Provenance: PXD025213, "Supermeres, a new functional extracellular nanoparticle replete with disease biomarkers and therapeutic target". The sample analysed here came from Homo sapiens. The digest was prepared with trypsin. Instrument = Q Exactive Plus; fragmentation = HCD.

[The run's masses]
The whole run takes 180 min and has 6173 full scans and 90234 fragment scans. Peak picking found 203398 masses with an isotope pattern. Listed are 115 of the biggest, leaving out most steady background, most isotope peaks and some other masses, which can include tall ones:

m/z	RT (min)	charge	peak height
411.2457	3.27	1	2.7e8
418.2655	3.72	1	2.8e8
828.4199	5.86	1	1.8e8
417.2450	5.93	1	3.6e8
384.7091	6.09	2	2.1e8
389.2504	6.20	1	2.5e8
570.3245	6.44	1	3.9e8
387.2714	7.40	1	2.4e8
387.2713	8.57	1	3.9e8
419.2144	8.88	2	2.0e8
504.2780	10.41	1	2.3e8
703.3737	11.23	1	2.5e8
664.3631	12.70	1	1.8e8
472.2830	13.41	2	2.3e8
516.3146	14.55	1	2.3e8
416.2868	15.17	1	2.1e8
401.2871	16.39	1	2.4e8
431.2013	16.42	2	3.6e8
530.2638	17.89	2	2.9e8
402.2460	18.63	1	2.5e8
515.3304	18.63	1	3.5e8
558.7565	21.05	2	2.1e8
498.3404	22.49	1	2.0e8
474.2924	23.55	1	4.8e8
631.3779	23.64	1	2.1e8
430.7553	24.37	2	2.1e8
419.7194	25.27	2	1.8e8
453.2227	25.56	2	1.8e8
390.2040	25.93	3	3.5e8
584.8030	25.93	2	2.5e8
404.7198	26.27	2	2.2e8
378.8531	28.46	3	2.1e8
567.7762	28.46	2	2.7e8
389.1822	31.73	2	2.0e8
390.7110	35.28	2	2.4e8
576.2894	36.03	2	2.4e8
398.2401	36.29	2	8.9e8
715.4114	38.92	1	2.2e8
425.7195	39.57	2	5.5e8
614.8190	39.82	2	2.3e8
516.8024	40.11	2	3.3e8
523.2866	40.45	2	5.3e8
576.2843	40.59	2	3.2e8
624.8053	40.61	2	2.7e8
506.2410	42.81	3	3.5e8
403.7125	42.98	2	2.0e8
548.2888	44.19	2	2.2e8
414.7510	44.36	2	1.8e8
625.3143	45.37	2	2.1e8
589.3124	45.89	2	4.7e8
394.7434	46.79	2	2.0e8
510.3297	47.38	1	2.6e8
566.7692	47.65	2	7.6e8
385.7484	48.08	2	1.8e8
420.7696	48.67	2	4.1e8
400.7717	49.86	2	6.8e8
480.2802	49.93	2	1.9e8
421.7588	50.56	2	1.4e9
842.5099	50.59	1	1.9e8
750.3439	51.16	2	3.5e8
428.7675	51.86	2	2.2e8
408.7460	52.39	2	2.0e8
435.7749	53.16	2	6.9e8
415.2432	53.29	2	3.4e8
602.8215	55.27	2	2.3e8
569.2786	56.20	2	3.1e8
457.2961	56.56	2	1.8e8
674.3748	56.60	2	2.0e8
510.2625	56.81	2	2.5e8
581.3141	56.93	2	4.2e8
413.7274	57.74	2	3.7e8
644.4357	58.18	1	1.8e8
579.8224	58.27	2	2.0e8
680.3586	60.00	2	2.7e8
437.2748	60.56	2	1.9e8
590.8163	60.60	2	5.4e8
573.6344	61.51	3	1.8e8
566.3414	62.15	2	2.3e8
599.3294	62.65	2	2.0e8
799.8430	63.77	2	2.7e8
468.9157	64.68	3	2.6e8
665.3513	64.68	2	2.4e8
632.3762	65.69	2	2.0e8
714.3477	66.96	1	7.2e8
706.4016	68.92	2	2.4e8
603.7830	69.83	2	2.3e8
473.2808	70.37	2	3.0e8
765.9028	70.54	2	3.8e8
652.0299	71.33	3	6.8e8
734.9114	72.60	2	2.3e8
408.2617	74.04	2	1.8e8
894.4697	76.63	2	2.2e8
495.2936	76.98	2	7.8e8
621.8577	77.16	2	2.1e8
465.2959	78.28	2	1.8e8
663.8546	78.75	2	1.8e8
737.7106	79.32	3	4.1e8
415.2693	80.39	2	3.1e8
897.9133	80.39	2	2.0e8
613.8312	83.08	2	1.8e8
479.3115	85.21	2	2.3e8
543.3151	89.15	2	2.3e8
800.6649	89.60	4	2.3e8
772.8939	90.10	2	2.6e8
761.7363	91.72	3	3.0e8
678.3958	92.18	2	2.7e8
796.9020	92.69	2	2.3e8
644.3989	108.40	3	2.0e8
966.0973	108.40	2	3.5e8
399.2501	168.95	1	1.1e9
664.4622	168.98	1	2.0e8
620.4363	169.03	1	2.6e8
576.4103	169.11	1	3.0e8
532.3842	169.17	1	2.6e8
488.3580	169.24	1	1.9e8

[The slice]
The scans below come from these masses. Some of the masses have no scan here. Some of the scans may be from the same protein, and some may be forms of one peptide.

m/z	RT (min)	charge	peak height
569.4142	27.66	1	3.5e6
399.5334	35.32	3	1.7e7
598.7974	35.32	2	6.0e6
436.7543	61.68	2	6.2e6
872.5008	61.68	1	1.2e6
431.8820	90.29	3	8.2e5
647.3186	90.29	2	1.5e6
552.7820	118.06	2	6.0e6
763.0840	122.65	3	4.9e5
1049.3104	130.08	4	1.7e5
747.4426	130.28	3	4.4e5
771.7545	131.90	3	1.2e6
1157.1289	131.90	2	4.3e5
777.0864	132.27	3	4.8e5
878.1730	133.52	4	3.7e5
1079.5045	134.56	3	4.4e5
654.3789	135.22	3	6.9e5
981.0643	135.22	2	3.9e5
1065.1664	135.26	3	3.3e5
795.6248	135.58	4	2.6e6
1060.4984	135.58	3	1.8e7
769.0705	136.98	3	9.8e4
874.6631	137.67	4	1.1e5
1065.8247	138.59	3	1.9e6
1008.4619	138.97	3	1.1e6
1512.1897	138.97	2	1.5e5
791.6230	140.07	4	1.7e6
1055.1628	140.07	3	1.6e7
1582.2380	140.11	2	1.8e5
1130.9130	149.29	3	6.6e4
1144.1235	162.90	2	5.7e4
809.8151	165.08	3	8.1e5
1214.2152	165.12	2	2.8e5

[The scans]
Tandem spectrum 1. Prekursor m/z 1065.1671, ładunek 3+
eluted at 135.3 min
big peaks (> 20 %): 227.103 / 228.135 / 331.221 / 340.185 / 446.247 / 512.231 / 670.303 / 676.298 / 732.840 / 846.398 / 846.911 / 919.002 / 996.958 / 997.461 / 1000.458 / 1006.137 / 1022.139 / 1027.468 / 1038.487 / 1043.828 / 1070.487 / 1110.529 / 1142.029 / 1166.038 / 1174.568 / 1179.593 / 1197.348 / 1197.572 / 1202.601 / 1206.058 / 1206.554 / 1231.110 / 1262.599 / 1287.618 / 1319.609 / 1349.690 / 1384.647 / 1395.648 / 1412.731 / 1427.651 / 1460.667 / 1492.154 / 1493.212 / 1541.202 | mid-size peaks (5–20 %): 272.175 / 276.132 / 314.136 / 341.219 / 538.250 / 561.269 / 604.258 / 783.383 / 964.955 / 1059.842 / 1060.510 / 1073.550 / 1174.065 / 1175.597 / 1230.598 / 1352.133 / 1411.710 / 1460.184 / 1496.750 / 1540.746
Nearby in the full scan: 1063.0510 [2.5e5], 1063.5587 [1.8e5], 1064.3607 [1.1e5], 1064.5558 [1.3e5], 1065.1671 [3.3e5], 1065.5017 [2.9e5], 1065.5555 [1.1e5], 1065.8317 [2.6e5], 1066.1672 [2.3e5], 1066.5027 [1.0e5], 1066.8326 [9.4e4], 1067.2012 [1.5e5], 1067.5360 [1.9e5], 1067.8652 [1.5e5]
Match: LPESENLQE(+14.02)FWDNLIGGVDM(+15.99)VTDDDRR - probable, 90%
Source protein: Fatty acid synthase (FASN, P49327)
Ion assignments: 331.22 (y2); 446.25 (y3); 561.27 (y4); 676.30 (y5); 512.23 (y8^2); 732.84 (y13^2); 846.40 (y15^2); 996.96 (y17^2); 1070.49 (y18^2); 1142.03 (y19^2); 1206.06 (y20^2); 1262.60 (y21^2); 1319.61 (y22^2); 1427.65 (y24^2); 1492.15 (y25^2); 1027.47 (y26^3); 340.19 (b3); 670.30 (b6); 783.38 (b7); 964.96 (y17-CH4SO^2); 1038.49 (y18-CH4SO^2); 1230.60 (y21-CH4SO^2); 1287.62 (y22-CH4SO^2); 1395.65 (y24-CH4SO^2); 538.25 (b5-H2O); 1043.83 (parent-CH4SO^3); 228.14 (internal IGG); 314.14 (internal PES); 341.22 (internal NLI); 997.46 (y17^2 isotope); 1206.55 (y20^2 isotope); 1231.11 (y21-CH4SO^2 isotope)

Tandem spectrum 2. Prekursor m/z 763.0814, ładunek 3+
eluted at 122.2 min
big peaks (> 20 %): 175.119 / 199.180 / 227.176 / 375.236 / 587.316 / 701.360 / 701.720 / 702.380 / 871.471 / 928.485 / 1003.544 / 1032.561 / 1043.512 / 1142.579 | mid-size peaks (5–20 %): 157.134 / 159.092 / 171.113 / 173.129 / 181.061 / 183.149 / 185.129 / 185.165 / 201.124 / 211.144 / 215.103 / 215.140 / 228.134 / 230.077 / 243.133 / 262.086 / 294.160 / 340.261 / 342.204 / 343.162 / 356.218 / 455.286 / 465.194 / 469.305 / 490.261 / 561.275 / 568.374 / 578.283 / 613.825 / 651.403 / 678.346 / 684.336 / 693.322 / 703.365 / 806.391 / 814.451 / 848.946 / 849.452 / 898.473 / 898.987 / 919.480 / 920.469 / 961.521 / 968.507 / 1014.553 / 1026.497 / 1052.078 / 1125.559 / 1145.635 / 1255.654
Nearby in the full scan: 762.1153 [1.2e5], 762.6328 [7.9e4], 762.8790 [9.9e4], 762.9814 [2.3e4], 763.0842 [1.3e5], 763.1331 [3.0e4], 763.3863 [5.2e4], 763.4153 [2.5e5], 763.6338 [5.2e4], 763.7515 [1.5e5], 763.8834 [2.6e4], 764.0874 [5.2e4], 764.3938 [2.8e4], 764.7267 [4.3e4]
Match: LLLEVTYEAIVDGGINPDSLR - confident, 99%
Source protein: Fatty acid synthase (FASN, P49327)
Ion assignments: 175.12 (y1); 375.24 (y3); 490.26 (y4); 587.32 (y5); 294.16 (y5^2); 701.36 (y6); 814.45 (y7); 871.47 (y8); 928.49 (y9); 1043.51 (y10); 1142.58 (y11); 1255.65 (y12); 227.18 (b2); 340.26 (b3); 469.31 (b4); 568.37 (b5); 961.52 (b8); 1032.56 (b9); 1145.64 (b10); 684.34 (y6-NH3); 1026.50 (y10-NH3); 1125.56 (y11-NH3); 651.40 (b6-H2O); 1014.55 (b9-H2O); 199.18 (a2); 157.13 (internal AI-CO); 171.11 (internal GI); 173.13 (internal VT-CO); 185.13 (internal AI); 201.12 (internal VT); 215.10 (internal VD); 215.14 (internal LE-CO); 228.13 (internal IN); 230.08 (internal DGG); 243.13 (internal LE); 342.20 (internal LEV); 343.16 (internal DGGI); 356.22 (internal LLE); 455.29 (internal LLEV)

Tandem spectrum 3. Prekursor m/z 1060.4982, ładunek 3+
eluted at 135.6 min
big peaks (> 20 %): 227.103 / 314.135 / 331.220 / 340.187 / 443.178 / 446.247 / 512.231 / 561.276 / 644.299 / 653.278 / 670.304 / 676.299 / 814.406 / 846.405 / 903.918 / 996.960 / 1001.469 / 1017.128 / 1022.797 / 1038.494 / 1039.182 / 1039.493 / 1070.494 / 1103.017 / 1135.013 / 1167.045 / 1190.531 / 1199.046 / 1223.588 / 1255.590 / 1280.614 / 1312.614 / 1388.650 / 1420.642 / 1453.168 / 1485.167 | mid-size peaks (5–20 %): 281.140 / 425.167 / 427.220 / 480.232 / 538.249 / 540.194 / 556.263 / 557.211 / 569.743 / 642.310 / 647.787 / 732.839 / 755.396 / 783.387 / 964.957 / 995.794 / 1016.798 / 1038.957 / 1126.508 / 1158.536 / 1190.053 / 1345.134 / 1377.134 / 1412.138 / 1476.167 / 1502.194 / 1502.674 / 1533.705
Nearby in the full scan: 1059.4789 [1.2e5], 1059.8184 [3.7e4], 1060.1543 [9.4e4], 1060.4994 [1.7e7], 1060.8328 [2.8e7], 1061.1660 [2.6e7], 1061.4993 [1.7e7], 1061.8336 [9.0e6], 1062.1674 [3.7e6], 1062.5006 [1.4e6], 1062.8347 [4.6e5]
Relative to scan 1, this peptide measures about 14.01 Da lighter. Shared peaks include scan 1's y3, y4, y5, y8^2, y13^2, y15^2, y17^2 and y18^2. Moved by the same mass, divided by the ion's charge: scan 1's y19^2 to 1135.01, y20^2 to 1199.05, y21^2 to 1255.59, y22^2 to 1312.61, y24^2 to 1420.64.
Match: LPESENLQEFWDNLIGGVDM(+15.99)VTDDDRR - confident, 99%
Source protein: Fatty acid synthase (FASN, P49327)
Ion assignments: 331.22 (y2); 446.25 (y3); 561.28 (y4); 281.14 (y4^2); 676.30 (y5); 512.23 (y8^2); 569.74 (y9^2); 647.79 (y11^2); 732.84 (y13^2); 846.41 (y15^2); 903.92 (y16^2); 996.96 (y17^2); 1070.49 (y18^2); 1135.01 (y19^2); 1199.05 (y20^2); 1255.59 (y21^2); 1312.61 (y22^2); 1377.13 (y23^2); 1420.64 (y24^2); 1485.17 (y25^2); 1533.71 (y26^2); 1022.80 (y26^3); 340.19 (b3); 427.22 (b4); 556.26 (b5); 670.30 (b6); 783.39 (b7); 480.23 (y8-CH4SO^2); 814.41 (y15-CH4SO^2); 964.96 (y17-CH4SO^2); 1038.49 (y18-CH4SO^2); 1103.02 (y19-CH4SO^2); 1126.51 (y19-NH3^2); 1167.05 (y20-CH4SO^2); 1190.53 (y20-NH3^2); 1223.59 (y21-CH4SO^2); 1280.61 (y22-CH4SO^2); 1345.13 (y23-CH4SO^2); 1388.65 (y24-CH4SO^2); 1412.14 (y24-NH3^2); 1453.17 (y25-CH4SO^2); 1476.17 (y25-H2O^2); 538.25 (b5-H2O); 653.28 (b6-NH3); 642.31 (a6); 755.40 (a7); 227.10 (internal PE); 314.14 (internal PES); 443.18 (internal PESE)

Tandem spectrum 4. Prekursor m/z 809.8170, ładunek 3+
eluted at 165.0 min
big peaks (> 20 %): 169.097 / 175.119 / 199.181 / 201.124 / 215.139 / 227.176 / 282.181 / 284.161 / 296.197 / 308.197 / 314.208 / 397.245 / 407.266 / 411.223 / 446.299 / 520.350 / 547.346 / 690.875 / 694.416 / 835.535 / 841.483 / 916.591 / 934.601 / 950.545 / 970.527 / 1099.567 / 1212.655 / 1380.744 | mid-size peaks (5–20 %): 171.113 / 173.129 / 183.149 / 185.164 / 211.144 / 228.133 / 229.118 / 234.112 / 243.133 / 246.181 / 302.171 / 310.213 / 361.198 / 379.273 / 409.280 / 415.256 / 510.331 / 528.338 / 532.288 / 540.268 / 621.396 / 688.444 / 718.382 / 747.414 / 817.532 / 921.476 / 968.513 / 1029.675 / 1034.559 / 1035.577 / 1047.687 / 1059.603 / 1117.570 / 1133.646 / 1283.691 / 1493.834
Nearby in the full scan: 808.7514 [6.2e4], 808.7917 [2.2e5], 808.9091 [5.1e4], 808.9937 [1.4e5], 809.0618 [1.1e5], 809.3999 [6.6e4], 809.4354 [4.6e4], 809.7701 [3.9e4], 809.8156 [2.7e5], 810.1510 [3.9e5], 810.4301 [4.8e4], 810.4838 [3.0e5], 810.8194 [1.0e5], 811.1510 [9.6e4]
Match: LLSLTPPLVLPALEEFFTSLVK - confident, 99%
Source protein: Focadhesin (FOCAD, Q5VW36)
Ion assignments: 246.18 (y2); 446.30 (y4); 547.35 (y5); 694.42 (y6); 841.48 (y7); 970.53 (y8); 1099.57 (y9); 1212.66 (y10); 1283.69 (y11); 1380.74 (y12); 690.88 (y12^2); 1493.83 (y13); 747.41 (y13^2); 950.55 (y17^2); 227.18 (b2); 314.21 (b3); 528.34 (b5); 835.54 (b8); 934.60 (b9); 1047.69 (b10); 215.14 (y4-NH3^2); 296.20 (b3-H2O); 409.28 (b4-H2O); 510.33 (b5-H2O); 916.59 (b9-H2O); 1029.68 (b10-H2O); 199.18 (a2); 169.10 (internal PA); 173.13 (internal LS-CO); 183.15 (internal PL-CO); 201.12 (internal LS); 211.14 (internal PL); 243.13 (internal LE); 282.18 (internal LPA); 284.16 (internal SLT-H2O); 302.17 (internal SLT); 308.20 (internal PPL); 310.21 (internal PLV); 407.27 (internal PPLV); 411.22 (internal PALE); 415.26 (internal LSLT); 520.35 (internal PPLVL); 540.27 (internal PALEE)

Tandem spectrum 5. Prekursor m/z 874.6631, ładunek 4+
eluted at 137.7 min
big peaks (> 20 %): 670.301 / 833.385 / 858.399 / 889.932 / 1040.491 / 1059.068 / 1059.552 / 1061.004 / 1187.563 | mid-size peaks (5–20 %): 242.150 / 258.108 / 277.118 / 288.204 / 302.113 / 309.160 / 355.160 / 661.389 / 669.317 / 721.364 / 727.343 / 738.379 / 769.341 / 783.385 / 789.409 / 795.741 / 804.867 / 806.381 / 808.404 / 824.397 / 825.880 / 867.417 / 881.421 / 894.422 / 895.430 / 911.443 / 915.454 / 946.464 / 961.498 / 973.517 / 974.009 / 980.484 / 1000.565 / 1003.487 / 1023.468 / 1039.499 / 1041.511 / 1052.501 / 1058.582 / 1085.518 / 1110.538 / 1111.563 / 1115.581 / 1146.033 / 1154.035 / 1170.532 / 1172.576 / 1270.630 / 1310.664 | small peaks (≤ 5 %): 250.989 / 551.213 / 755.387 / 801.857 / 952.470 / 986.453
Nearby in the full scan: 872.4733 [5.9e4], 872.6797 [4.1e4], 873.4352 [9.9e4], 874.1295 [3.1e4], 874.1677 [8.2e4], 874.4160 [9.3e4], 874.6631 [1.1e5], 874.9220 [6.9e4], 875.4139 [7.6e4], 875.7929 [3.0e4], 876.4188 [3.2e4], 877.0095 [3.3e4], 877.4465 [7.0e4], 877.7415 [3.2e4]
Match: LPESENLQEFWDNLIGGVDM(+15.99)VTDDDRRWK with an M+2 precursor - probable, 85%
Source protein: Fatty acid synthase (FASN, P49327)
Ion assignments: 669.32 (y10^2); 804.87 (y13^2); 833.39 (y14^2); 889.93 (y15^2); 946.46 (y16^2); 1003.49 (y17^2); 1061.00 (y18^2); 1154.04 (y19^2); 670.30 (b6); 783.39 (b7); 911.44 (b8); 1040.49 (b9); 1187.56 (b10); 1172.58 (y9-H2O); 881.42 (y15-NH3^2); 1052.50 (y18-NH3^2); 894.42 (b8-NH3); 1023.47 (b9-NH3); 1170.53 (b10-NH3); 755.39 (a7); 242.15 (internal LQ); 258.11 (internal QE); 277.12 (internal EF); 302.11 (internal WD); 895.43 (b8-NH3 isotope)

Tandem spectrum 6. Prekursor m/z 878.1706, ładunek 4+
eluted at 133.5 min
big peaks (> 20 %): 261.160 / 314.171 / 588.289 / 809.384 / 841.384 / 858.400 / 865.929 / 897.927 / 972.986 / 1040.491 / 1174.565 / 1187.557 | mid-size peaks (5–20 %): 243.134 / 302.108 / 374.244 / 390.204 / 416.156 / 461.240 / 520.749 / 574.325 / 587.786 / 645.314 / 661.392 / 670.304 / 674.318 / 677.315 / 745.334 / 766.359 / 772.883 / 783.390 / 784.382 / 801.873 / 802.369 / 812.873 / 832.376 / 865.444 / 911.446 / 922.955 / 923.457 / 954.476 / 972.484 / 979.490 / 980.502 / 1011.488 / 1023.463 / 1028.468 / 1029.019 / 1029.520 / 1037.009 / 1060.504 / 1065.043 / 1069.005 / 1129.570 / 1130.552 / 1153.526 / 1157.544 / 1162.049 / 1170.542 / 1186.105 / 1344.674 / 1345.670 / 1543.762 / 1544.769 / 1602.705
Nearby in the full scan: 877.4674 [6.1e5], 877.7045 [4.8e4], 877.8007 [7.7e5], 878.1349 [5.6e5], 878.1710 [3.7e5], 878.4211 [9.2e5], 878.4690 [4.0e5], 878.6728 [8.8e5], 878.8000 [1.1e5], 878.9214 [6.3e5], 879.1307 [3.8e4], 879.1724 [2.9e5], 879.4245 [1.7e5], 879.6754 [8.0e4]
Relative to scan 3, this peptide measures about 330.18 Da heavier. Shared peaks include that scan's b6 and b7. Shifted by that mass, divided by the ion's charge: that scan's y2 to 661.39 (y4 here), y8^2 to 677.32 (y10^2 here), y11^2 to 812.87 (y13^2 here), y13^2 to 897.93 (y15^2 here), y15^2 to 1011.49 (y17^2 here).
Match: LPESENLQEFWDNLIGGVDM(+15.99)VTDDDRRW(+15.99)K - likely, 65%
Source protein: Fatty acid synthase (FASN, P49327), if the peptide is right
Ion assignments: 661.39 (y4); 677.32 (y10^2); 812.87 (y13^2); 841.38 (y14^2); 897.93 (y15^2); 954.48 (y16^2); 1011.49 (y17^2); 1069.01 (y18^2); 1162.05 (y19^2); 1028.47 (y25^3); 670.30 (b6); 783.39 (b7); 911.45 (b8); 1040.49 (b9); 1187.56 (b10); 1602.71 (b13); 645.31 (y10-CH4SO^2); 809.38 (y14-CH4SO^2); 832.38 (y14-H2O^2); 865.93 (y15-CH4SO^2); 979.49 (y17-CH4SO^2); 1037.01 (y18-CH4SO^2); 1153.53 (y19-NH3^2); 766.36 (b7-NH3); 1023.46 (b9-NH3); 1170.54 (b10-NH3); 416.16 (internal WDN)

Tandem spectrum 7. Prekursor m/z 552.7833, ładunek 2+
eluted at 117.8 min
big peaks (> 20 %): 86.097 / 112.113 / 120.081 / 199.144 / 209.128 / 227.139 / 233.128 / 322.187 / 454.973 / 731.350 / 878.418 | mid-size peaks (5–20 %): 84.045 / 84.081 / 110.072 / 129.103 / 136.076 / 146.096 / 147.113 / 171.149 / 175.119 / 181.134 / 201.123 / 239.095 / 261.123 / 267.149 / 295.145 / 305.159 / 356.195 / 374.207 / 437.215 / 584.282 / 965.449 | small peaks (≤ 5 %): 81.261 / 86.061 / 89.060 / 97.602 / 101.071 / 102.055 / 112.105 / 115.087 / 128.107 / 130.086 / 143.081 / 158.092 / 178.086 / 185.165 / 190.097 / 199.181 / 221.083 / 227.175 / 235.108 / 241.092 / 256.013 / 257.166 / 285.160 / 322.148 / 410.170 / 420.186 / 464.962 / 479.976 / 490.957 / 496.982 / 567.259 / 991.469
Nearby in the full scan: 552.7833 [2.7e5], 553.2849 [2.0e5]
Match: (+26.02)-LSFFFDFR - probable, 90%
Source protein: Fatty acid synthase (FASN, P49327)
Ion assignments: 175.12 (y1); 322.19 (y2); 437.22 (y3); 584.28 (y4); 731.35 (y5); 878.42 (y6); 965.45 (y7); 227.14 (b2); 374.21 (b3); 158.09 (y1-NH3); 305.16 (y2-NH3); 420.19 (y3-NH3); 567.26 (y4-NH3); 209.13 (b2-H2O); 356.20 (b3-H2O); 112.11 (a1); 199.14 (a2); 235.11 (internal SF); 267.15 (internal FF-CO); 295.15 (internal FF); 410.17 (internal FFD); 86.10 (immonium L/I); 120.08 (immonium F)

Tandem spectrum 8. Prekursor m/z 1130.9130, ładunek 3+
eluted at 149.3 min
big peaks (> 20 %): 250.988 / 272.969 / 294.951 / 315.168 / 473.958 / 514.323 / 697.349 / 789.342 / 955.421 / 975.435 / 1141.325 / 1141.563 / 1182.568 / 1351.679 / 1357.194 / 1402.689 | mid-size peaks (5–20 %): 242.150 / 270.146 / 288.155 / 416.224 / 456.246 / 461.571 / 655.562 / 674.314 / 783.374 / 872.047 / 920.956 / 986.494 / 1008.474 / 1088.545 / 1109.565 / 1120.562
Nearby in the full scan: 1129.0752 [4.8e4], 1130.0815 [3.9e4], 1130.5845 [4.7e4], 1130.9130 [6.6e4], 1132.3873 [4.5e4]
Match: SSLLLVM(+15.99)PILQILSSTALEDC(+57.02)ISVDEEGPSR with an M+2 precursor - possible, 45% / SSLLLVM(+15.99)PILQ(+0.98)ILSSTALEDC(+57.02)ISVDEEGPSR with an M+1 precursor - unlikely, 15%
Deamidation and a 13C precursor both add about 1 Da.
Source protein: Focadhesin (FOCAD, Q5VW36), if the peptide is right
Ion assignments under the best match: 416.22 (y4); 674.31 (y6); 789.34 (y7); 975.44 (y9); 288.16 (b3); 514.32 (b5); 270.15 (b3-H2O)

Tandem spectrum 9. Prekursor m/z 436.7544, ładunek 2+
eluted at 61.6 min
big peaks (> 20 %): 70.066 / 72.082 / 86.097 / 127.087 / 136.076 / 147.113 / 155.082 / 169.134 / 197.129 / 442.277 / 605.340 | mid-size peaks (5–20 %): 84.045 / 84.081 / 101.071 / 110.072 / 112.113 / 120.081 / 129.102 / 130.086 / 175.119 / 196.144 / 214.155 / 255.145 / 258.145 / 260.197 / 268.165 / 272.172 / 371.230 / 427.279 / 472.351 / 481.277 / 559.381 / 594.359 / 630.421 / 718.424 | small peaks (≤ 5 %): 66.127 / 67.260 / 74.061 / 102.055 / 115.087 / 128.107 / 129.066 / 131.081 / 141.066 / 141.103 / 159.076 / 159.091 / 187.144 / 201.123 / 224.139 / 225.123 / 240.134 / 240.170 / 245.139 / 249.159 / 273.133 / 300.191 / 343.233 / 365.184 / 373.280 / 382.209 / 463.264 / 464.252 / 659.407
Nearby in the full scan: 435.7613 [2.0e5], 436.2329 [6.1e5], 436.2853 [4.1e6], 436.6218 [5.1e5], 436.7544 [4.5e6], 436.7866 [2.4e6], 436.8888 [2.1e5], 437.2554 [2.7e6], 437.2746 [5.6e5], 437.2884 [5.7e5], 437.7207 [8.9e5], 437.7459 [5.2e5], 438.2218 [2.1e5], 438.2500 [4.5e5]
Match: (+26.02)-AGLYGLPR - probable, 85%
Source protein: Fatty acid synthase (FASN, P49327)
Ion assignments: 175.12 (y1); 272.17 (y2); 442.28 (y4); 605.34 (y5); 718.42 (y6); 155.08 (b2); 268.17 (b3); 255.15 (y2-NH3); 127.09 (a2); 240.17 (a3); 70.07 (immonium P); 86.10 (immonium L/I); 136.08 (immonium Y)

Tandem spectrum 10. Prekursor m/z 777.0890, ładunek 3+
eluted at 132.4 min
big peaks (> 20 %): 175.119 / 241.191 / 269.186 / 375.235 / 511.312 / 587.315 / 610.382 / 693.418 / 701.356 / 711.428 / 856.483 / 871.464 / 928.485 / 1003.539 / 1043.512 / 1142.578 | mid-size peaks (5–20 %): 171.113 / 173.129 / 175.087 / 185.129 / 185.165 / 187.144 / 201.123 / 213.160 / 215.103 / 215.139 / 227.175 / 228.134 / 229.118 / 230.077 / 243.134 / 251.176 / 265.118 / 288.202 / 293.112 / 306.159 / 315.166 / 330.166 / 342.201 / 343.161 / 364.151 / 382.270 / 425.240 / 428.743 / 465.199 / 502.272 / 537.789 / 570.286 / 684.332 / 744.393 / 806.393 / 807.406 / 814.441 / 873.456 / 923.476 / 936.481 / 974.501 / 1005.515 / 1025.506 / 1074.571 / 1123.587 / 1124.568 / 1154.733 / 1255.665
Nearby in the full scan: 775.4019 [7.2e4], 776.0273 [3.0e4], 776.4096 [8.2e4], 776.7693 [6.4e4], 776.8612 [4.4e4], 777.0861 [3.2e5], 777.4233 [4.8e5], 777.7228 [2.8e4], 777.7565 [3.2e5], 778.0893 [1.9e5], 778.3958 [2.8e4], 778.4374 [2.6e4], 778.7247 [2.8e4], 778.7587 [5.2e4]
Compared with scan 2, the neutral mass is about 42.02 Da heavier. Recurring here: that scan's y5, y6, y7, y8, y9, y10, y11 and y12. Shifted by that mass: that scan's b5 to 610.38, b8 to 1003.54, b9 to 1074.57.
Match: (+42.01)-LLLEVTYEAIVDGGINPDSLR - likely, 80%
Source protein: Fatty acid synthase (FASN, P49327), if the peptide is right
Ion assignments: 175.12 (y1); 288.20 (y2); 375.24 (y3); 587.32 (y5); 701.36 (y6); 814.44 (y7); 871.46 (y8); 928.49 (y9); 1043.51 (y10); 1142.58 (y11); 1255.67 (y12); 269.19 (b2); 382.27 (b3); 511.31 (b4); 610.38 (b5); 711.43 (b6); 1003.54 (b8); 1074.57 (b9); 570.29 (y5-NH3); 684.33 (y6-NH3); 1025.51 (y10-H2O); 1124.57 (y11-H2O); 251.18 (b2-H2O); 693.42 (b6-H2O); 856.48 (b7-H2O); 241.19 (a2); 171.11 (internal GI); 173.13 (internal VT-CO); 185.13 (internal AI); 185.17 (internal IV-CO); 201.12 (internal VT); 213.16 (internal IV); 215.10 (internal VD); 215.14 (internal LE-CO); 227.18 (internal LL); 228.13 (internal IN); 229.12 (internal EV); 230.08 (internal DGG); 243.13 (internal LE); 265.12 (internal TY); 293.11 (internal YE); 330.17 (internal EVT); 342.20 (internal LEV); 343.16 (internal DGGI); 364.15 (internal YEA); 465.20 (internal TYEA)

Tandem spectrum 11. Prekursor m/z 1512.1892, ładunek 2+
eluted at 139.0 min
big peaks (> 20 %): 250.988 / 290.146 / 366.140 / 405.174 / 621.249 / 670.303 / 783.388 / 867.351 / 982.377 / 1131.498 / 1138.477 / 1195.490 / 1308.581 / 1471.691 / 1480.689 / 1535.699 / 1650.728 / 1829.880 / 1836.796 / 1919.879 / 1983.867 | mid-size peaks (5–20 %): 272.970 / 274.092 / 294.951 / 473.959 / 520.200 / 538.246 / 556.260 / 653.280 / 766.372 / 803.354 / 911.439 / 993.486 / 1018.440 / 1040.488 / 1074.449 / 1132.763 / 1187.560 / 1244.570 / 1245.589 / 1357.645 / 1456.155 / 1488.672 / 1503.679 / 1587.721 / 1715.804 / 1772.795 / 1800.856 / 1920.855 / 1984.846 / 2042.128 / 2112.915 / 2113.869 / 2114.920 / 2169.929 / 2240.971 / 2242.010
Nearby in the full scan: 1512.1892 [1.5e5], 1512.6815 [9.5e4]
Against scan 3, the neutral mass is about 156.11 Da lighter. The peaks in common include scan 3's b5, b6 and b7. Shifted by that mass: scan 3's y3 to 290.15 (y2 here), y4 to 405.17 (y3 here), y5 to 520.20 (y4 here).
Match: LPESENLQEFWDNLIGGVDM(+15.99)VTDDDR - confident, 99%
Source protein: Fatty acid synthase (FASN, P49327)
Ion assignments: 290.15 (y2); 405.17 (y3); 520.20 (y4); 621.25 (y5); 867.35 (y7); 982.38 (y8); 1138.48 (y10); 1195.49 (y11); 1308.58 (y12); 1535.70 (y14); 1650.73 (y15); 1836.80 (y16); 1983.87 (y17); 2112.92 (y18); 2240.97 (y19); 556.26 (b5); 670.30 (b6); 783.39 (b7); 911.44 (b8); 1040.49 (b9); 1187.56 (b10); 1488.67 (b12); 1715.80 (b14); 803.35 (y7-CH4SO); 1131.50 (y11-CH4SO); 1244.57 (y12-CH4SO); 1919.88 (y17-CH4SO); 538.25 (b5-H2O); 653.28 (b6-NH3); 1503.68 (parent-NH3^2)

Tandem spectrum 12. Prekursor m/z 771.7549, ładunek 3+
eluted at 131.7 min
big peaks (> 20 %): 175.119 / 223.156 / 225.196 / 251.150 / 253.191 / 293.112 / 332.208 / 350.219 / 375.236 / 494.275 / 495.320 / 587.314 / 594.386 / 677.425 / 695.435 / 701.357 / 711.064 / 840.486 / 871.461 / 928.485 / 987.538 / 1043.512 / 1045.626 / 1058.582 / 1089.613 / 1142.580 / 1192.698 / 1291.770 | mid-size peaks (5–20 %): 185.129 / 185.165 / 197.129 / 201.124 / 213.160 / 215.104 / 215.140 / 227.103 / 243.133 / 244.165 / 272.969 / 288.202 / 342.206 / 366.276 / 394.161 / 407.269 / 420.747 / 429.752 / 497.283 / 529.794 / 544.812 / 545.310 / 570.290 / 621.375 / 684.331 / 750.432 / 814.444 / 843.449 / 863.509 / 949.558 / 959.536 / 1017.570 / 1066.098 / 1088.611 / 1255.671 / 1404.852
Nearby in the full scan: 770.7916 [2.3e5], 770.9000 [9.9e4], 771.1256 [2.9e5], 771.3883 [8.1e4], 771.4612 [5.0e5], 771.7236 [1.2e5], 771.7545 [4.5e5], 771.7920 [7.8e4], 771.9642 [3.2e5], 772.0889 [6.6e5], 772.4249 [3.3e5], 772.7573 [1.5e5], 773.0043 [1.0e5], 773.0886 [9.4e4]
Compared with scan 2, the neutral mass is about 26.02 Da heavier. The peaks in common include scan 2's y5, y6, y7, y8, y9, y10, y11 and y12. Shifted by that mass: that scan's b2 to 253.19, b3 to 366.28, b4 to 495.32, b5 to 594.39, b8 to 987.54.
Match: (+26.02)-LLLEVTYEAIVDGGINPDSLR - probable, 85%
Source protein: Fatty acid synthase (FASN, P49327)
Ion assignments: 175.12 (y1); 288.20 (y2); 375.24 (y3); 587.31 (y5); 701.36 (y6); 814.44 (y7); 871.46 (y8); 928.49 (y9); 1043.51 (y10); 1142.58 (y11); 1255.67 (y12); 253.19 (b2); 366.28 (b3); 495.32 (b4); 594.39 (b5); 695.44 (b6); 987.54 (b8); 1058.58 (b9); 570.29 (y5-NH3); 684.33 (y6-NH3); 677.43 (b6-H2O); 840.49 (b7-H2O); 225.20 (a2); 185.13 (internal AI); 185.17 (internal IV-CO); 201.12 (internal VT); 213.16 (internal IV); 215.10 (internal VD); 215.14 (internal LE-CO); 243.13 (internal LE); 293.11 (internal YE); 394.16 (internal TYE)

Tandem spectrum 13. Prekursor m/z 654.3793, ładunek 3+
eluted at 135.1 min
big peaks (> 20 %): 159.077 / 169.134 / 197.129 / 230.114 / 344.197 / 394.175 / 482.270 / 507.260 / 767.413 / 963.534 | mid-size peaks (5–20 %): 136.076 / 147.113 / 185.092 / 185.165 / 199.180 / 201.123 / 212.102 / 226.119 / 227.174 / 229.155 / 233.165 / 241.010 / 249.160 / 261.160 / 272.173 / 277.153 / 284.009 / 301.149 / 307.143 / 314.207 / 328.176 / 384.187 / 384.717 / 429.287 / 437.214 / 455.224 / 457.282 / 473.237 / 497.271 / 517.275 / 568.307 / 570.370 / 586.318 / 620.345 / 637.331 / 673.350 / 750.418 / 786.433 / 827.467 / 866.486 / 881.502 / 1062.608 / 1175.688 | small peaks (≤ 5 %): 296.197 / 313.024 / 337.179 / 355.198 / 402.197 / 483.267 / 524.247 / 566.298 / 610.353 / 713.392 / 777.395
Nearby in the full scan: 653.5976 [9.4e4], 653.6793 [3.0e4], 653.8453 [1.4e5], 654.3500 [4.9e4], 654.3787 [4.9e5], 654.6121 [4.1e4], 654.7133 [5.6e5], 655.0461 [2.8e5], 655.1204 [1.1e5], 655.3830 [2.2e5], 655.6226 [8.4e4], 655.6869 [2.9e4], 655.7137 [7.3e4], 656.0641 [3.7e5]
Match: SAAATALSLLVPVFIISC(+57.02)K - confident, 99%
Source protein: Focadhesin (FOCAD, Q5VW36)
Ion assignments: 147.11 (y1); 307.14 (y2); 394.18 (y3); 507.26 (y4); 620.35 (y5); 767.41 (y6); 866.49 (y7); 963.53 (y8); 482.27 (y8^2); 1062.61 (y9); 1175.69 (y10); 159.08 (b2); 230.11 (b3); 301.15 (b4); 402.20 (b5); 473.24 (b6); 586.32 (b7); 673.35 (b8); 786.43 (b9); 212.10 (b3-H2O); 384.19 (b5-H2O); 455.22 (b6-H2O); 568.31 (b7-H2O); 881.50 (b10-H2O); 169.13 (internal VP-CO); 197.13 (internal VP); 199.18 (internal LL-CO); 201.12 (internal LS); 227.17 (internal LL); 233.17 (internal FI-CO); 261.16 (internal FI); 296.20 (internal VPV); 314.21 (internal LSL); 344.20 (internal PVF); 457.28 (internal PVFI)

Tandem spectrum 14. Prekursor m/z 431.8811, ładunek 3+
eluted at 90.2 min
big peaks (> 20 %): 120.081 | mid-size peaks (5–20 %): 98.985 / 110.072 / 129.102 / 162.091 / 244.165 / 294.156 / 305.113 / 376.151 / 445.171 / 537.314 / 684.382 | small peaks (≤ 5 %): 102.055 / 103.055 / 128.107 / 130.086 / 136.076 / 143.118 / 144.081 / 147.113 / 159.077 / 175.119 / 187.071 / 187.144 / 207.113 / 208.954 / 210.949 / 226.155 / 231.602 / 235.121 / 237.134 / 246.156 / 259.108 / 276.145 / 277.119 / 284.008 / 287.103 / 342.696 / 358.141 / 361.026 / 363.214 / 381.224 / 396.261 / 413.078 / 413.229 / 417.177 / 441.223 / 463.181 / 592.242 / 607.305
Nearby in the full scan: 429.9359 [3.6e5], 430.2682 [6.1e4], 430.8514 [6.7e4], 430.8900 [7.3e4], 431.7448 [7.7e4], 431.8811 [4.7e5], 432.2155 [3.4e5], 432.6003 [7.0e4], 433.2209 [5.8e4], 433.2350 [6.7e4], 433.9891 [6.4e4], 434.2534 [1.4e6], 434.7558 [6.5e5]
Match: (+42.01)-FDASFFGVHPK - probable, 90%
Source protein: Fatty acid synthase (FASN, P49327)
Ion assignments: 147.11 (y1); 244.17 (y2); 381.22 (y3); 537.31 (y5); 684.38 (y6); 342.70 (y6^2); 305.11 (b2); 376.15 (b3); 463.18 (b4); 129.10 (y1-H2O); 130.09 (y1-NH3); 226.16 (y2-H2O); 363.21 (y3-H2O); 287.10 (b2-H2O); 358.14 (b3-H2O); 445.17 (b4-H2O); 592.24 (b5-H2O); 162.09 (a1); 277.12 (a2); 159.08 (internal AS); 187.07 (internal DA); 235.12 (internal HP); 237.13 (internal VH); 294.16 (internal GVH); 441.22 (internal FGVH); 110.07 (immonium H); 120.08 (immonium F)

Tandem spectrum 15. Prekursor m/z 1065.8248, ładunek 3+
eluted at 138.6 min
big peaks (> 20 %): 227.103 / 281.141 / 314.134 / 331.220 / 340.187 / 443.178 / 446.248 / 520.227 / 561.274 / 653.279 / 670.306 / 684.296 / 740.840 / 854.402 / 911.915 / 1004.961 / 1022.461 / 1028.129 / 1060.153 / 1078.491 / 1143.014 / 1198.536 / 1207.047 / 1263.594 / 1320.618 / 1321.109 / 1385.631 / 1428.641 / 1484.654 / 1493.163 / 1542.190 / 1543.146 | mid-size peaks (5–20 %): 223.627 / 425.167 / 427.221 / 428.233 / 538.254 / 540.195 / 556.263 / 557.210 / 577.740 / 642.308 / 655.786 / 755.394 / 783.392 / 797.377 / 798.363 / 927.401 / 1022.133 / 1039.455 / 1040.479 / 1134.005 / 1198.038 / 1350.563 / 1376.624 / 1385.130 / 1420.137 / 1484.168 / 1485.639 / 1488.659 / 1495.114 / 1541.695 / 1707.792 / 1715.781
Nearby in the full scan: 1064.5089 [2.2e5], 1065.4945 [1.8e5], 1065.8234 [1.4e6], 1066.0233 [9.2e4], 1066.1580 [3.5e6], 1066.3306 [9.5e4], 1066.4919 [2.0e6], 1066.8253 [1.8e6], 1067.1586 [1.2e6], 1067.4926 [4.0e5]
Relative to scan 3, the neutral mass is about 15.98 Da heavier. The peaks in common include that scan's b4, b5, b6, b7, y2, y3, y4 and y4^2. Shifted by that mass, divided by the ion's charge: scan 3's y8^2 to 520.23, y9^2 to 577.74, y11^2 to 655.79, y13^2 to 740.84, y15^2 to 854.40.
Match: LPESENLQEFWDNLIGGVDM(+31.99)VTDDDRR - likely, 80%
Source protein: Fatty acid synthase (FASN, P49327), if the peptide is right
Ion assignments: 331.22 (y2); 446.25 (y3); 223.63 (y3^2); 561.27 (y4); 281.14 (y4^2); 1039.46 (y8); 520.23 (y8^2); 577.74 (y9^2); 655.79 (y11^2); 684.30 (y12^2); 740.84 (y13^2); 797.38 (y14^2); 1707.79 (y15); 854.40 (y15^2); 911.92 (y16^2); 1004.96 (y17^2); 1078.49 (y18^2); 1143.01 (y19^2); 1207.05 (y20^2); 1263.59 (y21^2); 1320.62 (y22^2); 1385.13 (y23^2); 1428.64 (y24^2); 1493.16 (y25^2); 1541.70 (y26^2); 1028.13 (y26^3); 340.19 (b3); 427.22 (b4); 556.26 (b5); 670.31 (b6); 783.39 (b7); 1040.48 (b9); 1488.66 (b12); 1715.78 (b14); 428.23 (y3-H2O); 1350.56 (y12-NH3); 1134.01 (y19-H2O^2); 1198.04 (y20-H2O^2); 1198.54 (y20-NH3^2); 1376.62 (y23-NH3^2); 1420.14 (y24-NH3^2); 1484.17 (y25-H2O^2); 1484.65 (y25-NH3^2); 538.25 (b5-H2O); 653.28 (b6-NH3); 642.31 (a6); 755.39 (a7); 1060.15 (parent-NH3^3); 227.10 (internal PE); 314.13 (internal PES); 443.18 (internal PESE); 1321.11 (y22^2 isotope); 1385.63 (y23^2 isotope); 1542.19 (y26^2 isotope)

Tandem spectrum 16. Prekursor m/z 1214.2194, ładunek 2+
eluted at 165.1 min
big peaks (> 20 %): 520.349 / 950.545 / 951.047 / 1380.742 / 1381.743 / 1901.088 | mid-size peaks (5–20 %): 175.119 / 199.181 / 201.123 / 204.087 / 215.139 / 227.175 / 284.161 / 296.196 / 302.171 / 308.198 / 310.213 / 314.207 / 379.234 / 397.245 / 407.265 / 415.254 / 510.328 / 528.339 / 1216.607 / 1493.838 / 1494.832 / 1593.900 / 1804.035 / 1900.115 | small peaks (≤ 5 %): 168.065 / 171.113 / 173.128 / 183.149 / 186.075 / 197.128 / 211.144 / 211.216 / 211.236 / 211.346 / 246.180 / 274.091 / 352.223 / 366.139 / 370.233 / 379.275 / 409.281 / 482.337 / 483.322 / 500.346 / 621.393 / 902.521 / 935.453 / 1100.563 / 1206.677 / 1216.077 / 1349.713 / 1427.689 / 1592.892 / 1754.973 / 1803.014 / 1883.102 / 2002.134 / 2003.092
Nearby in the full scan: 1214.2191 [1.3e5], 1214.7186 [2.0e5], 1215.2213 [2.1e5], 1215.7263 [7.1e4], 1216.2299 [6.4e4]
Same neutral mass as scan 4, in a different charge state and at about the same time. The peaks in common include scan 4's b2, b3, b5, y2, y12, y13 and y17^2.
Match: LLSLTPPLVLPALEEFFTSLVK - probable, 90%
Source protein: Focadhesin (FOCAD, Q5VW36)
Ion assignments: 246.18 (y2); 1380.74 (y12); 1493.84 (y13); 1592.89 (y14); 1803.01 (y16); 950.55 (y17^2); 227.18 (b2); 314.21 (b3); 528.34 (b5); 296.20 (b3-H2O); 409.28 (b4-H2O); 510.33 (b5-H2O); 199.18 (a2); 500.35 (a5); 284.16 (internal SLT-H2O); 302.17 (internal SLT); 308.20 (internal PPL); 310.21 (internal PLV); 407.27 (internal PPLV); 415.25 (internal LSLT); 520.35 (internal PPLVL); 1381.74 (y12 isotope); 1494.83 (y13 isotope)

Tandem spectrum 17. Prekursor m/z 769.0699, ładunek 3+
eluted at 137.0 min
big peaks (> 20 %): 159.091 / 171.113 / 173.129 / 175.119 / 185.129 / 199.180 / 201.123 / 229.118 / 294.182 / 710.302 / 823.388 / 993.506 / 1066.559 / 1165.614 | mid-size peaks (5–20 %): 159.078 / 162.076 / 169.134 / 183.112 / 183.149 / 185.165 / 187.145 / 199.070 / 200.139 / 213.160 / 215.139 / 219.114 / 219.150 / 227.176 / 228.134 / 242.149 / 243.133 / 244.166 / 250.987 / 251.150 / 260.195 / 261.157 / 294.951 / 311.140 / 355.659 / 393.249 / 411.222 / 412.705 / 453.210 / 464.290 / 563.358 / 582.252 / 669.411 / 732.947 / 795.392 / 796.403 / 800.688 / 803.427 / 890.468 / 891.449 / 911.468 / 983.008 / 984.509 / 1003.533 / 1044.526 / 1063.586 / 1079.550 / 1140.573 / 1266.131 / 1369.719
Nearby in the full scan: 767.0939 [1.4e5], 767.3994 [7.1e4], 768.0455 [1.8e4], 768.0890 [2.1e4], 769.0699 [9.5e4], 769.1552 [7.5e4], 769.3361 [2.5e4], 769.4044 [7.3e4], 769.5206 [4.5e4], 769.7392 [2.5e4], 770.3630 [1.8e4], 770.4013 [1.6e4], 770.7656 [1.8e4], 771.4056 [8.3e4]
Match: HISDEQILGFVENLM(+15.99)VAVFK - confident, 99%
Source protein: Focadhesin (FOCAD, Q5VW36)
Ion assignments: 294.18 (y2); 393.25 (y3); 464.29 (y4); 563.36 (y5); 1066.56 (y9); 1369.72 (y12); 984.51 (y17^2); 251.15 (b2); 453.21 (b4); 582.25 (b5); 710.30 (b6); 355.66 (b6^2); 823.39 (b7); 993.51 (b9); 1140.57 (b10)

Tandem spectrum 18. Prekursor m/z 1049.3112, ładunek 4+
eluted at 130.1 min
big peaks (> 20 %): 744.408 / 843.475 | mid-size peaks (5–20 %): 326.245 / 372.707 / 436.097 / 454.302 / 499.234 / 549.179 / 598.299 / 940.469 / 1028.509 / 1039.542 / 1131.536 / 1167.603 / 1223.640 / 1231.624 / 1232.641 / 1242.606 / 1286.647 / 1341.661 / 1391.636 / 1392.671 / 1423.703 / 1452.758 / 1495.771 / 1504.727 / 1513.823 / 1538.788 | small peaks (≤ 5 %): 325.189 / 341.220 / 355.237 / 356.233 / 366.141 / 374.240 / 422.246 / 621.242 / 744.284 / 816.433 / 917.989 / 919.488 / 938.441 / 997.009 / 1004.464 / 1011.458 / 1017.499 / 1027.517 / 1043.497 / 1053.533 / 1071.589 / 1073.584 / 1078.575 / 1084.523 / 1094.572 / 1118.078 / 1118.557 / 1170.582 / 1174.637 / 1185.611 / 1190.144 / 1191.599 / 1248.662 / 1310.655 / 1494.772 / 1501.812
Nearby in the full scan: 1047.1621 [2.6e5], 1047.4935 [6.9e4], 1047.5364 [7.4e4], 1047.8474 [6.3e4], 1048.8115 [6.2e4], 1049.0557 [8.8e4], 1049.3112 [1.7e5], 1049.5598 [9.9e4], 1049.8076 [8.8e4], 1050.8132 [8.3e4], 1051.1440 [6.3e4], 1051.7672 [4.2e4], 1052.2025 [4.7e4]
Match: VLLQPQVLC(+57.02)DKDQ(+0.98)PSILEQQILQLC(+57.02)C(+57.02)DIVPC(+57.02)LQVK with an M+2 precursor - possible, 45% / VLLQPQVLC(+57.02)DKDQPSILEQQILQLC(+57.02)C(+57.02)DIVPC(+57.02)LQVK with an M+3 precursor - unlikely, 20% / VLLQPQ(+0.98)VLC(+57.02)DKDQPSILEQQILQLC(+57.02)C(+57.02)DIVPC(+57.02)LQVK with an M+2 precursor - unlikely, 15%
Deamidation and a 13C precursor both add about 1 Da.
Source protein: Focadhesin (FOCAD, Q5VW36)
Ion assignments under the best match: 374.24 (y3); 744.41 (y6); 372.71 (y6^2); 843.48 (y7); 422.25 (y7^2); 1071.59 (y9); 1231.62 (y10); 1391.64 (y11); 1504.73 (y12); 326.25 (b3); 454.30 (b4); 1538.79 (b13); 1039.54 (b18^2); 1167.60 (b20^2); 1170.58 (y19-NH3^2); 1094.57 (b19-H2O^2); 325.19 (internal PQV); 341.22 (internal QVL); 355.24 (internal LLQ); 436.10 (internal C(+57.02)C(+57.02)D); 499.23 (internal PC(+57.02)LQ); 549.18 (internal LC(+57.02)C(+57.02)D); 598.30 (internal PQVLC(+57.02))

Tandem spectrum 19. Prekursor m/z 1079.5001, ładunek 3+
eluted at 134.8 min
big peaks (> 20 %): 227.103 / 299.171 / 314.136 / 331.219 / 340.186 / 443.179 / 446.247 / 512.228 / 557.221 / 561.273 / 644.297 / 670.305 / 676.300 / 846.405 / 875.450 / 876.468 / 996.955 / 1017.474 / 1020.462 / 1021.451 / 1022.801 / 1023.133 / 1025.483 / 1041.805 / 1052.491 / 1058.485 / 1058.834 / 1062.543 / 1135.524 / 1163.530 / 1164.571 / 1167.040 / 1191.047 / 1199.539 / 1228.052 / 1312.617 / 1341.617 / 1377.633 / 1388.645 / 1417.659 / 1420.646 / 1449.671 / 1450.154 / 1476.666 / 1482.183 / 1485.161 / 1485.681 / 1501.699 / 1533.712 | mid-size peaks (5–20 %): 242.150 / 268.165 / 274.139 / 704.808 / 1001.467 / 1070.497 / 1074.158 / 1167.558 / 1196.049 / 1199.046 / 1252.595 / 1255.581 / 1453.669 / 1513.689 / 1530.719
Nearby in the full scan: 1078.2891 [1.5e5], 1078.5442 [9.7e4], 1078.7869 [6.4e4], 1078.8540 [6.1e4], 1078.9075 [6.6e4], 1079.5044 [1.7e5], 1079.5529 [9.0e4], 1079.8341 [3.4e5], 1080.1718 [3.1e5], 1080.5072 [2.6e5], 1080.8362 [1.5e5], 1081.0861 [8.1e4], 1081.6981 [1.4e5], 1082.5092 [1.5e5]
Match: (+57.02)-LPESENLQEFWDNLIGGVDM(+15.99)VTDDDRR - unlikely, 35%
Source protein: Fatty acid synthase (FASN, P49327), if the peptide is right
Ion assignments: 331.22 (y2); 446.25 (y3); 561.27 (y4); 676.30 (y5); 512.23 (y8^2); 846.41 (y15^2); 996.96 (y17^2); 1070.50 (y18^2); 1199.05 (y20^2); 1255.58 (y21^2); 1312.62 (y22^2); 1420.65 (y24^2); 1485.16 (y25^2); 1022.80 (y26^3); 268.17 (b2); 1167.04 (y20-CH4SO^2); 1388.65 (y24-CH4SO^2); 1476.67 (y25-NH3^2); 314.14 (internal PES); 443.18 (internal PESE); 557.22 (internal PESEN); 670.31 (internal PESENL); 1023.13 (y26^3 isotope)

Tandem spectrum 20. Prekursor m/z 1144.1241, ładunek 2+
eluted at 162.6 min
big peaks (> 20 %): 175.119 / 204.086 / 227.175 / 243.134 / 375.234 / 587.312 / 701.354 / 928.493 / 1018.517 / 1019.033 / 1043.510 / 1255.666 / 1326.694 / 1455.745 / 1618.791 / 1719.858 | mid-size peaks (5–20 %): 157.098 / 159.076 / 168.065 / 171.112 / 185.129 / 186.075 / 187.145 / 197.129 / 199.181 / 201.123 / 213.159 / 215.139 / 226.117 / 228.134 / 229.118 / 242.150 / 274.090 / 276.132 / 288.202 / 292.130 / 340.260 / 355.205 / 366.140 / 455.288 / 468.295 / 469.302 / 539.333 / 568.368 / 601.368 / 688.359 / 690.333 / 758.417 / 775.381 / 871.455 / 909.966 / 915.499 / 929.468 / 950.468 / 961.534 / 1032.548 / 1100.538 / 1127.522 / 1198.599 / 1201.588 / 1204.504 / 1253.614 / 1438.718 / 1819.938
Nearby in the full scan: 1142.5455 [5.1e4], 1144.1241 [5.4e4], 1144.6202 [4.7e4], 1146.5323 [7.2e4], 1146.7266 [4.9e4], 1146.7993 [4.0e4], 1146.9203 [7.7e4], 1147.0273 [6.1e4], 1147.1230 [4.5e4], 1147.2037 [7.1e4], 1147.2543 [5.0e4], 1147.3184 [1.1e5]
The same neutral mass as scan 2, at another charge, but 40 min later. Recurring here: that scan's y1, y3, y5, y6, y8, y9, y10 and y12.
Match: LLLEVTYEAIVDGGINPDSLR - confident, 99%
Source protein: Fatty acid synthase (FASN, P49327)
Ion assignments: 175.12 (y1); 288.20 (y2); 375.23 (y3); 587.31 (y5); 701.35 (y6); 871.46 (y8); 928.49 (y9); 1043.51 (y10); 1255.67 (y12); 1326.69 (y13); 1455.75 (y14); 1618.79 (y15); 1719.86 (y16); 909.97 (y17^2); 227.18 (b2); 340.26 (b3); 469.30 (b4); 568.37 (b5); 961.53 (b8); 1032.55 (b9); 1438.72 (y14-NH3); 199.18 (a2); 171.11 (internal GI); 185.13 (internal AI); 201.12 (internal VT); 213.16 (internal IV); 215.14 (internal LE-CO); 228.13 (internal IN); 229.12 (internal EV); 243.13 (internal LE); 455.29 (internal LLEV)

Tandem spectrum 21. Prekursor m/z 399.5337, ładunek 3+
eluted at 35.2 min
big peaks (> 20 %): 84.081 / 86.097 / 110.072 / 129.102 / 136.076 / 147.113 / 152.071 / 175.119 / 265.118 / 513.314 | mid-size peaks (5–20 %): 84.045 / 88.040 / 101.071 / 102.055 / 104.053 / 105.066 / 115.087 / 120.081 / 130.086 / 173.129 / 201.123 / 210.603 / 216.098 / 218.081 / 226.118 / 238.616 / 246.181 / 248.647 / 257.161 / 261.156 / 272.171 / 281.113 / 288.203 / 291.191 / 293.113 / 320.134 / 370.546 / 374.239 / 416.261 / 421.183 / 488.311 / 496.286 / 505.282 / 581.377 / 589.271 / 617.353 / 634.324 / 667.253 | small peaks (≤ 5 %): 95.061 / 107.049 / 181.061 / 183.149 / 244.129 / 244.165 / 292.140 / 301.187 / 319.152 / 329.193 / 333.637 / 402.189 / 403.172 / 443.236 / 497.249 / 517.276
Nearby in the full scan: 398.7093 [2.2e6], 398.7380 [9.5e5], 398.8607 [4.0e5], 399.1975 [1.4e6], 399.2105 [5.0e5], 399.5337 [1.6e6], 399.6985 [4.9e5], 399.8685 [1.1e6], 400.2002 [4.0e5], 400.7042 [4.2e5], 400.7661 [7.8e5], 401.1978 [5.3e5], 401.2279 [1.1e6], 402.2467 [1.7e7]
Match: QAHTMDPQLR - probable, 90%
Source protein: Fatty acid synthase (FASN, P49327)
Ion assignments: 175.12 (y1); 288.20 (y2); 416.26 (y3); 513.31 (y4); 257.16 (y4^2); 496.29 (y4-NH3); 248.65 (y4-NH3^2); 319.15 (b3-H2O); 320.13 (b3-NH3); 421.18 (b4-NH3); 210.60 (b4-H2O^2); 667.25 (b6-NH3); 333.64 (b6-H2O^2); 101.07 (a1); 84.05 (immonium Q-NH3); 86.10 (immonium L/I); 88.04 (immonium D); 104.05 (immonium M); 110.07 (immonium H)

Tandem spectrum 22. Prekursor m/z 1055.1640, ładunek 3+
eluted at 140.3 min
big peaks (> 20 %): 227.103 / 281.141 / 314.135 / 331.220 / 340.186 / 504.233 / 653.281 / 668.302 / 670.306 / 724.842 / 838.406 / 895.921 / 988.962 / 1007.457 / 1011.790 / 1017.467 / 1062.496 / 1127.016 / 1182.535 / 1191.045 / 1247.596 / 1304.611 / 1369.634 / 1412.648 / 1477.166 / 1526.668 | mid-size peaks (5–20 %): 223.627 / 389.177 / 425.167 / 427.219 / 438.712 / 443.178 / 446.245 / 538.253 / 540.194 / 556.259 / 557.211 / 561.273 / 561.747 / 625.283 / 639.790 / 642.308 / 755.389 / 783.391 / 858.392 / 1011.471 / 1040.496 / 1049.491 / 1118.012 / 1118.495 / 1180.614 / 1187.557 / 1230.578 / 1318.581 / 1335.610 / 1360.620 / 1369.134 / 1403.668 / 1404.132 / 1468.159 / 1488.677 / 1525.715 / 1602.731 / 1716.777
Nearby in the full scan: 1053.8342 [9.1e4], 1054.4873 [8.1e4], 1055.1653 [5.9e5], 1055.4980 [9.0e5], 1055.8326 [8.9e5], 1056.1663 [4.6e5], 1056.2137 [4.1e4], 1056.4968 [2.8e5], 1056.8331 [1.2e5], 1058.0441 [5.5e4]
Compared with scan 3, this peptide measures about 16.00 Da lighter. Recurring here: scan 3's b4, b5, b6, b7, y2, y3, y4 and y4^2. Moved by the same mass, divided by the ion's charge: that scan's y8^2 to 504.23, y9^2 to 561.75, y11^2 to 639.79, y13^2 to 724.84, y15^2 to 838.41.
Match: LPESENLQEFWDNLIGGVDMVTDDDRR - confident, 98%
Source protein: Fatty acid synthase (FASN, P49327)
Ion assignments: 331.22 (y2); 446.25 (y3); 223.63 (y3^2); 561.27 (y4); 281.14 (y4^2); 389.18 (y6^2); 438.71 (y7^2); 1007.46 (y8); 504.23 (y8^2); 561.75 (y9^2); 639.79 (y11^2); 1335.61 (y12); 668.30 (y12^2); 724.84 (y13^2); 838.41 (y15^2); 895.92 (y16^2); 988.96 (y17^2); 1062.50 (y18^2); 1127.02 (y19^2); 1191.05 (y20^2); 1247.60 (y21^2); 1304.61 (y22^2); 1369.13 (y23^2); 1412.65 (y24^2); 1477.17 (y25^2); 1017.47 (y26^3); 340.19 (b3); 427.22 (b4); 556.26 (b5); 670.31 (b6); 783.39 (b7); 1040.50 (b9); 1187.56 (b10); 1488.68 (b12); 1318.58 (y12-NH3); 1118.01 (y19-H2O^2); 1118.50 (y19-NH3^2); 1182.54 (y20-NH3^2); 1360.62 (y23-NH3^2); 1404.13 (y24-NH3^2); 1468.16 (y25-H2O^2); 538.25 (b5-H2O); 653.28 (b6-NH3); 642.31 (a6); 755.39 (a7); 1049.49 (parent-NH3^3); 227.10 (internal PE); 314.14 (internal PES); 443.18 (internal PESE); 1369.63 (y23^2 isotope)

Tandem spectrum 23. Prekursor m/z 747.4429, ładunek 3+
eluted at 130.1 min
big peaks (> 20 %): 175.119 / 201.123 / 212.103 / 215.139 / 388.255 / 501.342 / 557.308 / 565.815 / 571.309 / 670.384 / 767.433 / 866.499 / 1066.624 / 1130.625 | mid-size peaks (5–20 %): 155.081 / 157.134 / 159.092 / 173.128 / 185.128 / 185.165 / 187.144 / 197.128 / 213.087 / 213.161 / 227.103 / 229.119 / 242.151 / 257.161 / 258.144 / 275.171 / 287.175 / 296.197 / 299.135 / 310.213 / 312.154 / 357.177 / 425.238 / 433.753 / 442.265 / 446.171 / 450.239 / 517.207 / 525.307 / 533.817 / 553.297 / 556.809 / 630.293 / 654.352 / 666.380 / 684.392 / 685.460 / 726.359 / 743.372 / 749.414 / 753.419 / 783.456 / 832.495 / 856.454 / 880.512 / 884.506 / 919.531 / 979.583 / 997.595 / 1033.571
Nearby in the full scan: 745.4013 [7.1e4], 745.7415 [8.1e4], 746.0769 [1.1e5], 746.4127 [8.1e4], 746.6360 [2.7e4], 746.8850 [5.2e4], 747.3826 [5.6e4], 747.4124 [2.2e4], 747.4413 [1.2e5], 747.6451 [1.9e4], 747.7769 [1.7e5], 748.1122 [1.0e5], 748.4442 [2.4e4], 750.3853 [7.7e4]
Match: VTLQEVLTLLPNSM(+15.99)ALLLQK - confident, 99%
Source protein: Focadhesin (FOCAD, Q5VW36)
Ion assignments: 275.17 (y2); 388.26 (y3); 501.34 (y4); 685.46 (y6); 832.50 (y7); 919.53 (y8); 1033.57 (y9); 1130.63 (y10); 565.82 (y10^2); 201.12 (b2); 442.27 (b4); 571.31 (b5); 783.46 (b7); 884.51 (b8); 997.60 (b9); 257.16 (y2-H2O); 258.14 (y2-NH3); 1066.62 (y10-CH4SO); 533.82 (y10-CH4SO^2); 556.81 (y10-H2O^2); 296.20 (b3-H2O); 425.24 (b4-NH3); 553.30 (b5-H2O); 866.50 (b8-H2O); 979.58 (b9-H2O); 173.13 (a2); 157.13 (internal AL-CO); 185.13 (internal AL); 185.17 (internal VL-CO); 187.14 (internal TL-CO); 197.13 (internal TL-H2O); 212.10 (internal PN); 213.16 (internal VL); 215.14 (internal TL); 229.12 (internal EV); 242.15 (internal LQ); 299.14 (internal PNS); 357.18 (internal QEV); 446.17 (internal PNSM(+15.99)); 517.21 (internal PNSM(+15.99)A); 630.29 (internal PNSM(+15.99)AL)

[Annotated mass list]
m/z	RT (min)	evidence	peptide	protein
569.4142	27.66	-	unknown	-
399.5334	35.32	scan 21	QAHTMDPQLR	FASN
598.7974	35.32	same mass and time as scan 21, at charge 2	QAHTMDPQLR	FASN
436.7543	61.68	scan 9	(+26.02)-AGLYGLPR	FASN
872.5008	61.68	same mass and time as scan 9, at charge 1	(+26.02)-AGLYGLPR	FASN
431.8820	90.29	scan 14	(+42.01)-FDASFFGVHPK	FASN
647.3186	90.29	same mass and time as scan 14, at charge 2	(+42.01)-FDASFFGVHPK	FASN
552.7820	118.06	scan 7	(+26.02)-LSFFFDFR	FASN
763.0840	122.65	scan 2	LLLEVTYEAIVDGGINPDSLR	FASN
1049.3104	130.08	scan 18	VLLQPQVLC(+57.02)DKDQ(+0.98)PSILEQQILQLC(+57.02)C(+57.02)DIVPC(+57.02)LQVK with an M+2 precursor (uncertain)	FOCAD
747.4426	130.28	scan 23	VTLQEVLTLLPNSM(+15.99)ALLLQK	FOCAD
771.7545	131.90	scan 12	(+26.02)-LLLEVTYEAIVDGGINPDSLR	FASN
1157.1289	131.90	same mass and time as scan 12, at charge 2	(+26.02)-LLLEVTYEAIVDGGINPDSLR	FASN
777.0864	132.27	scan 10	(+42.01)-LLLEVTYEAIVDGGINPDSLR (uncertain)	FASN, if the peptide is right
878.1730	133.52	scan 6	LPESENLQEFWDNLIGGVDM(+15.99)VTDDDRRW(+15.99)K (uncertain)	FASN, if the peptide is right
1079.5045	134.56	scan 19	(+57.02)-LPESENLQEFWDNLIGGVDM(+15.99)VTDDDRR (only a guess)	FASN, if the peptide is right
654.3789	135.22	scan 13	SAAATALSLLVPVFIISC(+57.02)K	FOCAD
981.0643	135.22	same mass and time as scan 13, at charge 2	SAAATALSLLVPVFIISC(+57.02)K	FOCAD
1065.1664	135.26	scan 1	LPESENLQE(+14.02)FWDNLIGGVDM(+15.99)VTDDDRR	FASN
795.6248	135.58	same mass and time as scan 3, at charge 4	LPESENLQEFWDNLIGGVDM(+15.99)VTDDDRR	FASN
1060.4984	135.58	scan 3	LPESENLQEFWDNLIGGVDM(+15.99)VTDDDRR	FASN
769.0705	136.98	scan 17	HISDEQILGFVENLM(+15.99)VAVFK	FOCAD
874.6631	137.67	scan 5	LPESENLQEFWDNLIGGVDM(+15.99)VTDDDRRWK with an M+2 precursor	FASN
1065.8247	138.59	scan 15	LPESENLQEFWDNLIGGVDM(+31.99)VTDDDRR (uncertain)	FASN, if the peptide is right
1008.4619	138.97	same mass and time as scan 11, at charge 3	LPESENLQEFWDNLIGGVDM(+15.99)VTDDDR	FASN
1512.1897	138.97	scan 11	LPESENLQEFWDNLIGGVDM(+15.99)VTDDDR	FASN
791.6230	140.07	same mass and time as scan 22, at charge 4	LPESENLQEFWDNLIGGVDMVTDDDRR	FASN
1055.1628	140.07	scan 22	LPESENLQEFWDNLIGGVDMVTDDDRR	FASN
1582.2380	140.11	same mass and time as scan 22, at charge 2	LPESENLQEFWDNLIGGVDMVTDDDRR	FASN
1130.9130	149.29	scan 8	SSLLLVM(+15.99)PILQILSSTALEDC(+57.02)ISVDEEGPSR with an M+2 precursor (only a guess)	FOCAD, if the peptide is right
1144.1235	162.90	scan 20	LLLEVTYEAIVDGGINPDSLR	FASN
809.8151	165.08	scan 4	LLSLTPPLVLPALEEFFTSLVK	FOCAD
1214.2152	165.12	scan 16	LLSLTPPLVLPALEEFFTSLVK	FOCAD

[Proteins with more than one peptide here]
- Scans 1, 2, 3, 5, 7, 9, 11, 12, 14, 20, 21 and 22: 8 peptides of Fatty acid synthase (FASN, P49327). These scans cover residues 13-49, 60-101 and 144-151 of its 2511 residues. Scans 6, 10, 15 and 19 may belong here too.
- Scans 4, 13, 16, 17, 18 and 23: 5 peptides of Focadhesin (FOCAD, Q5VW36). These scans cover residues 201-235, 762-783, 1041-1059, 1476-1495 and 1724-1743 of its 1801 residues. Scan 8 may belong here too.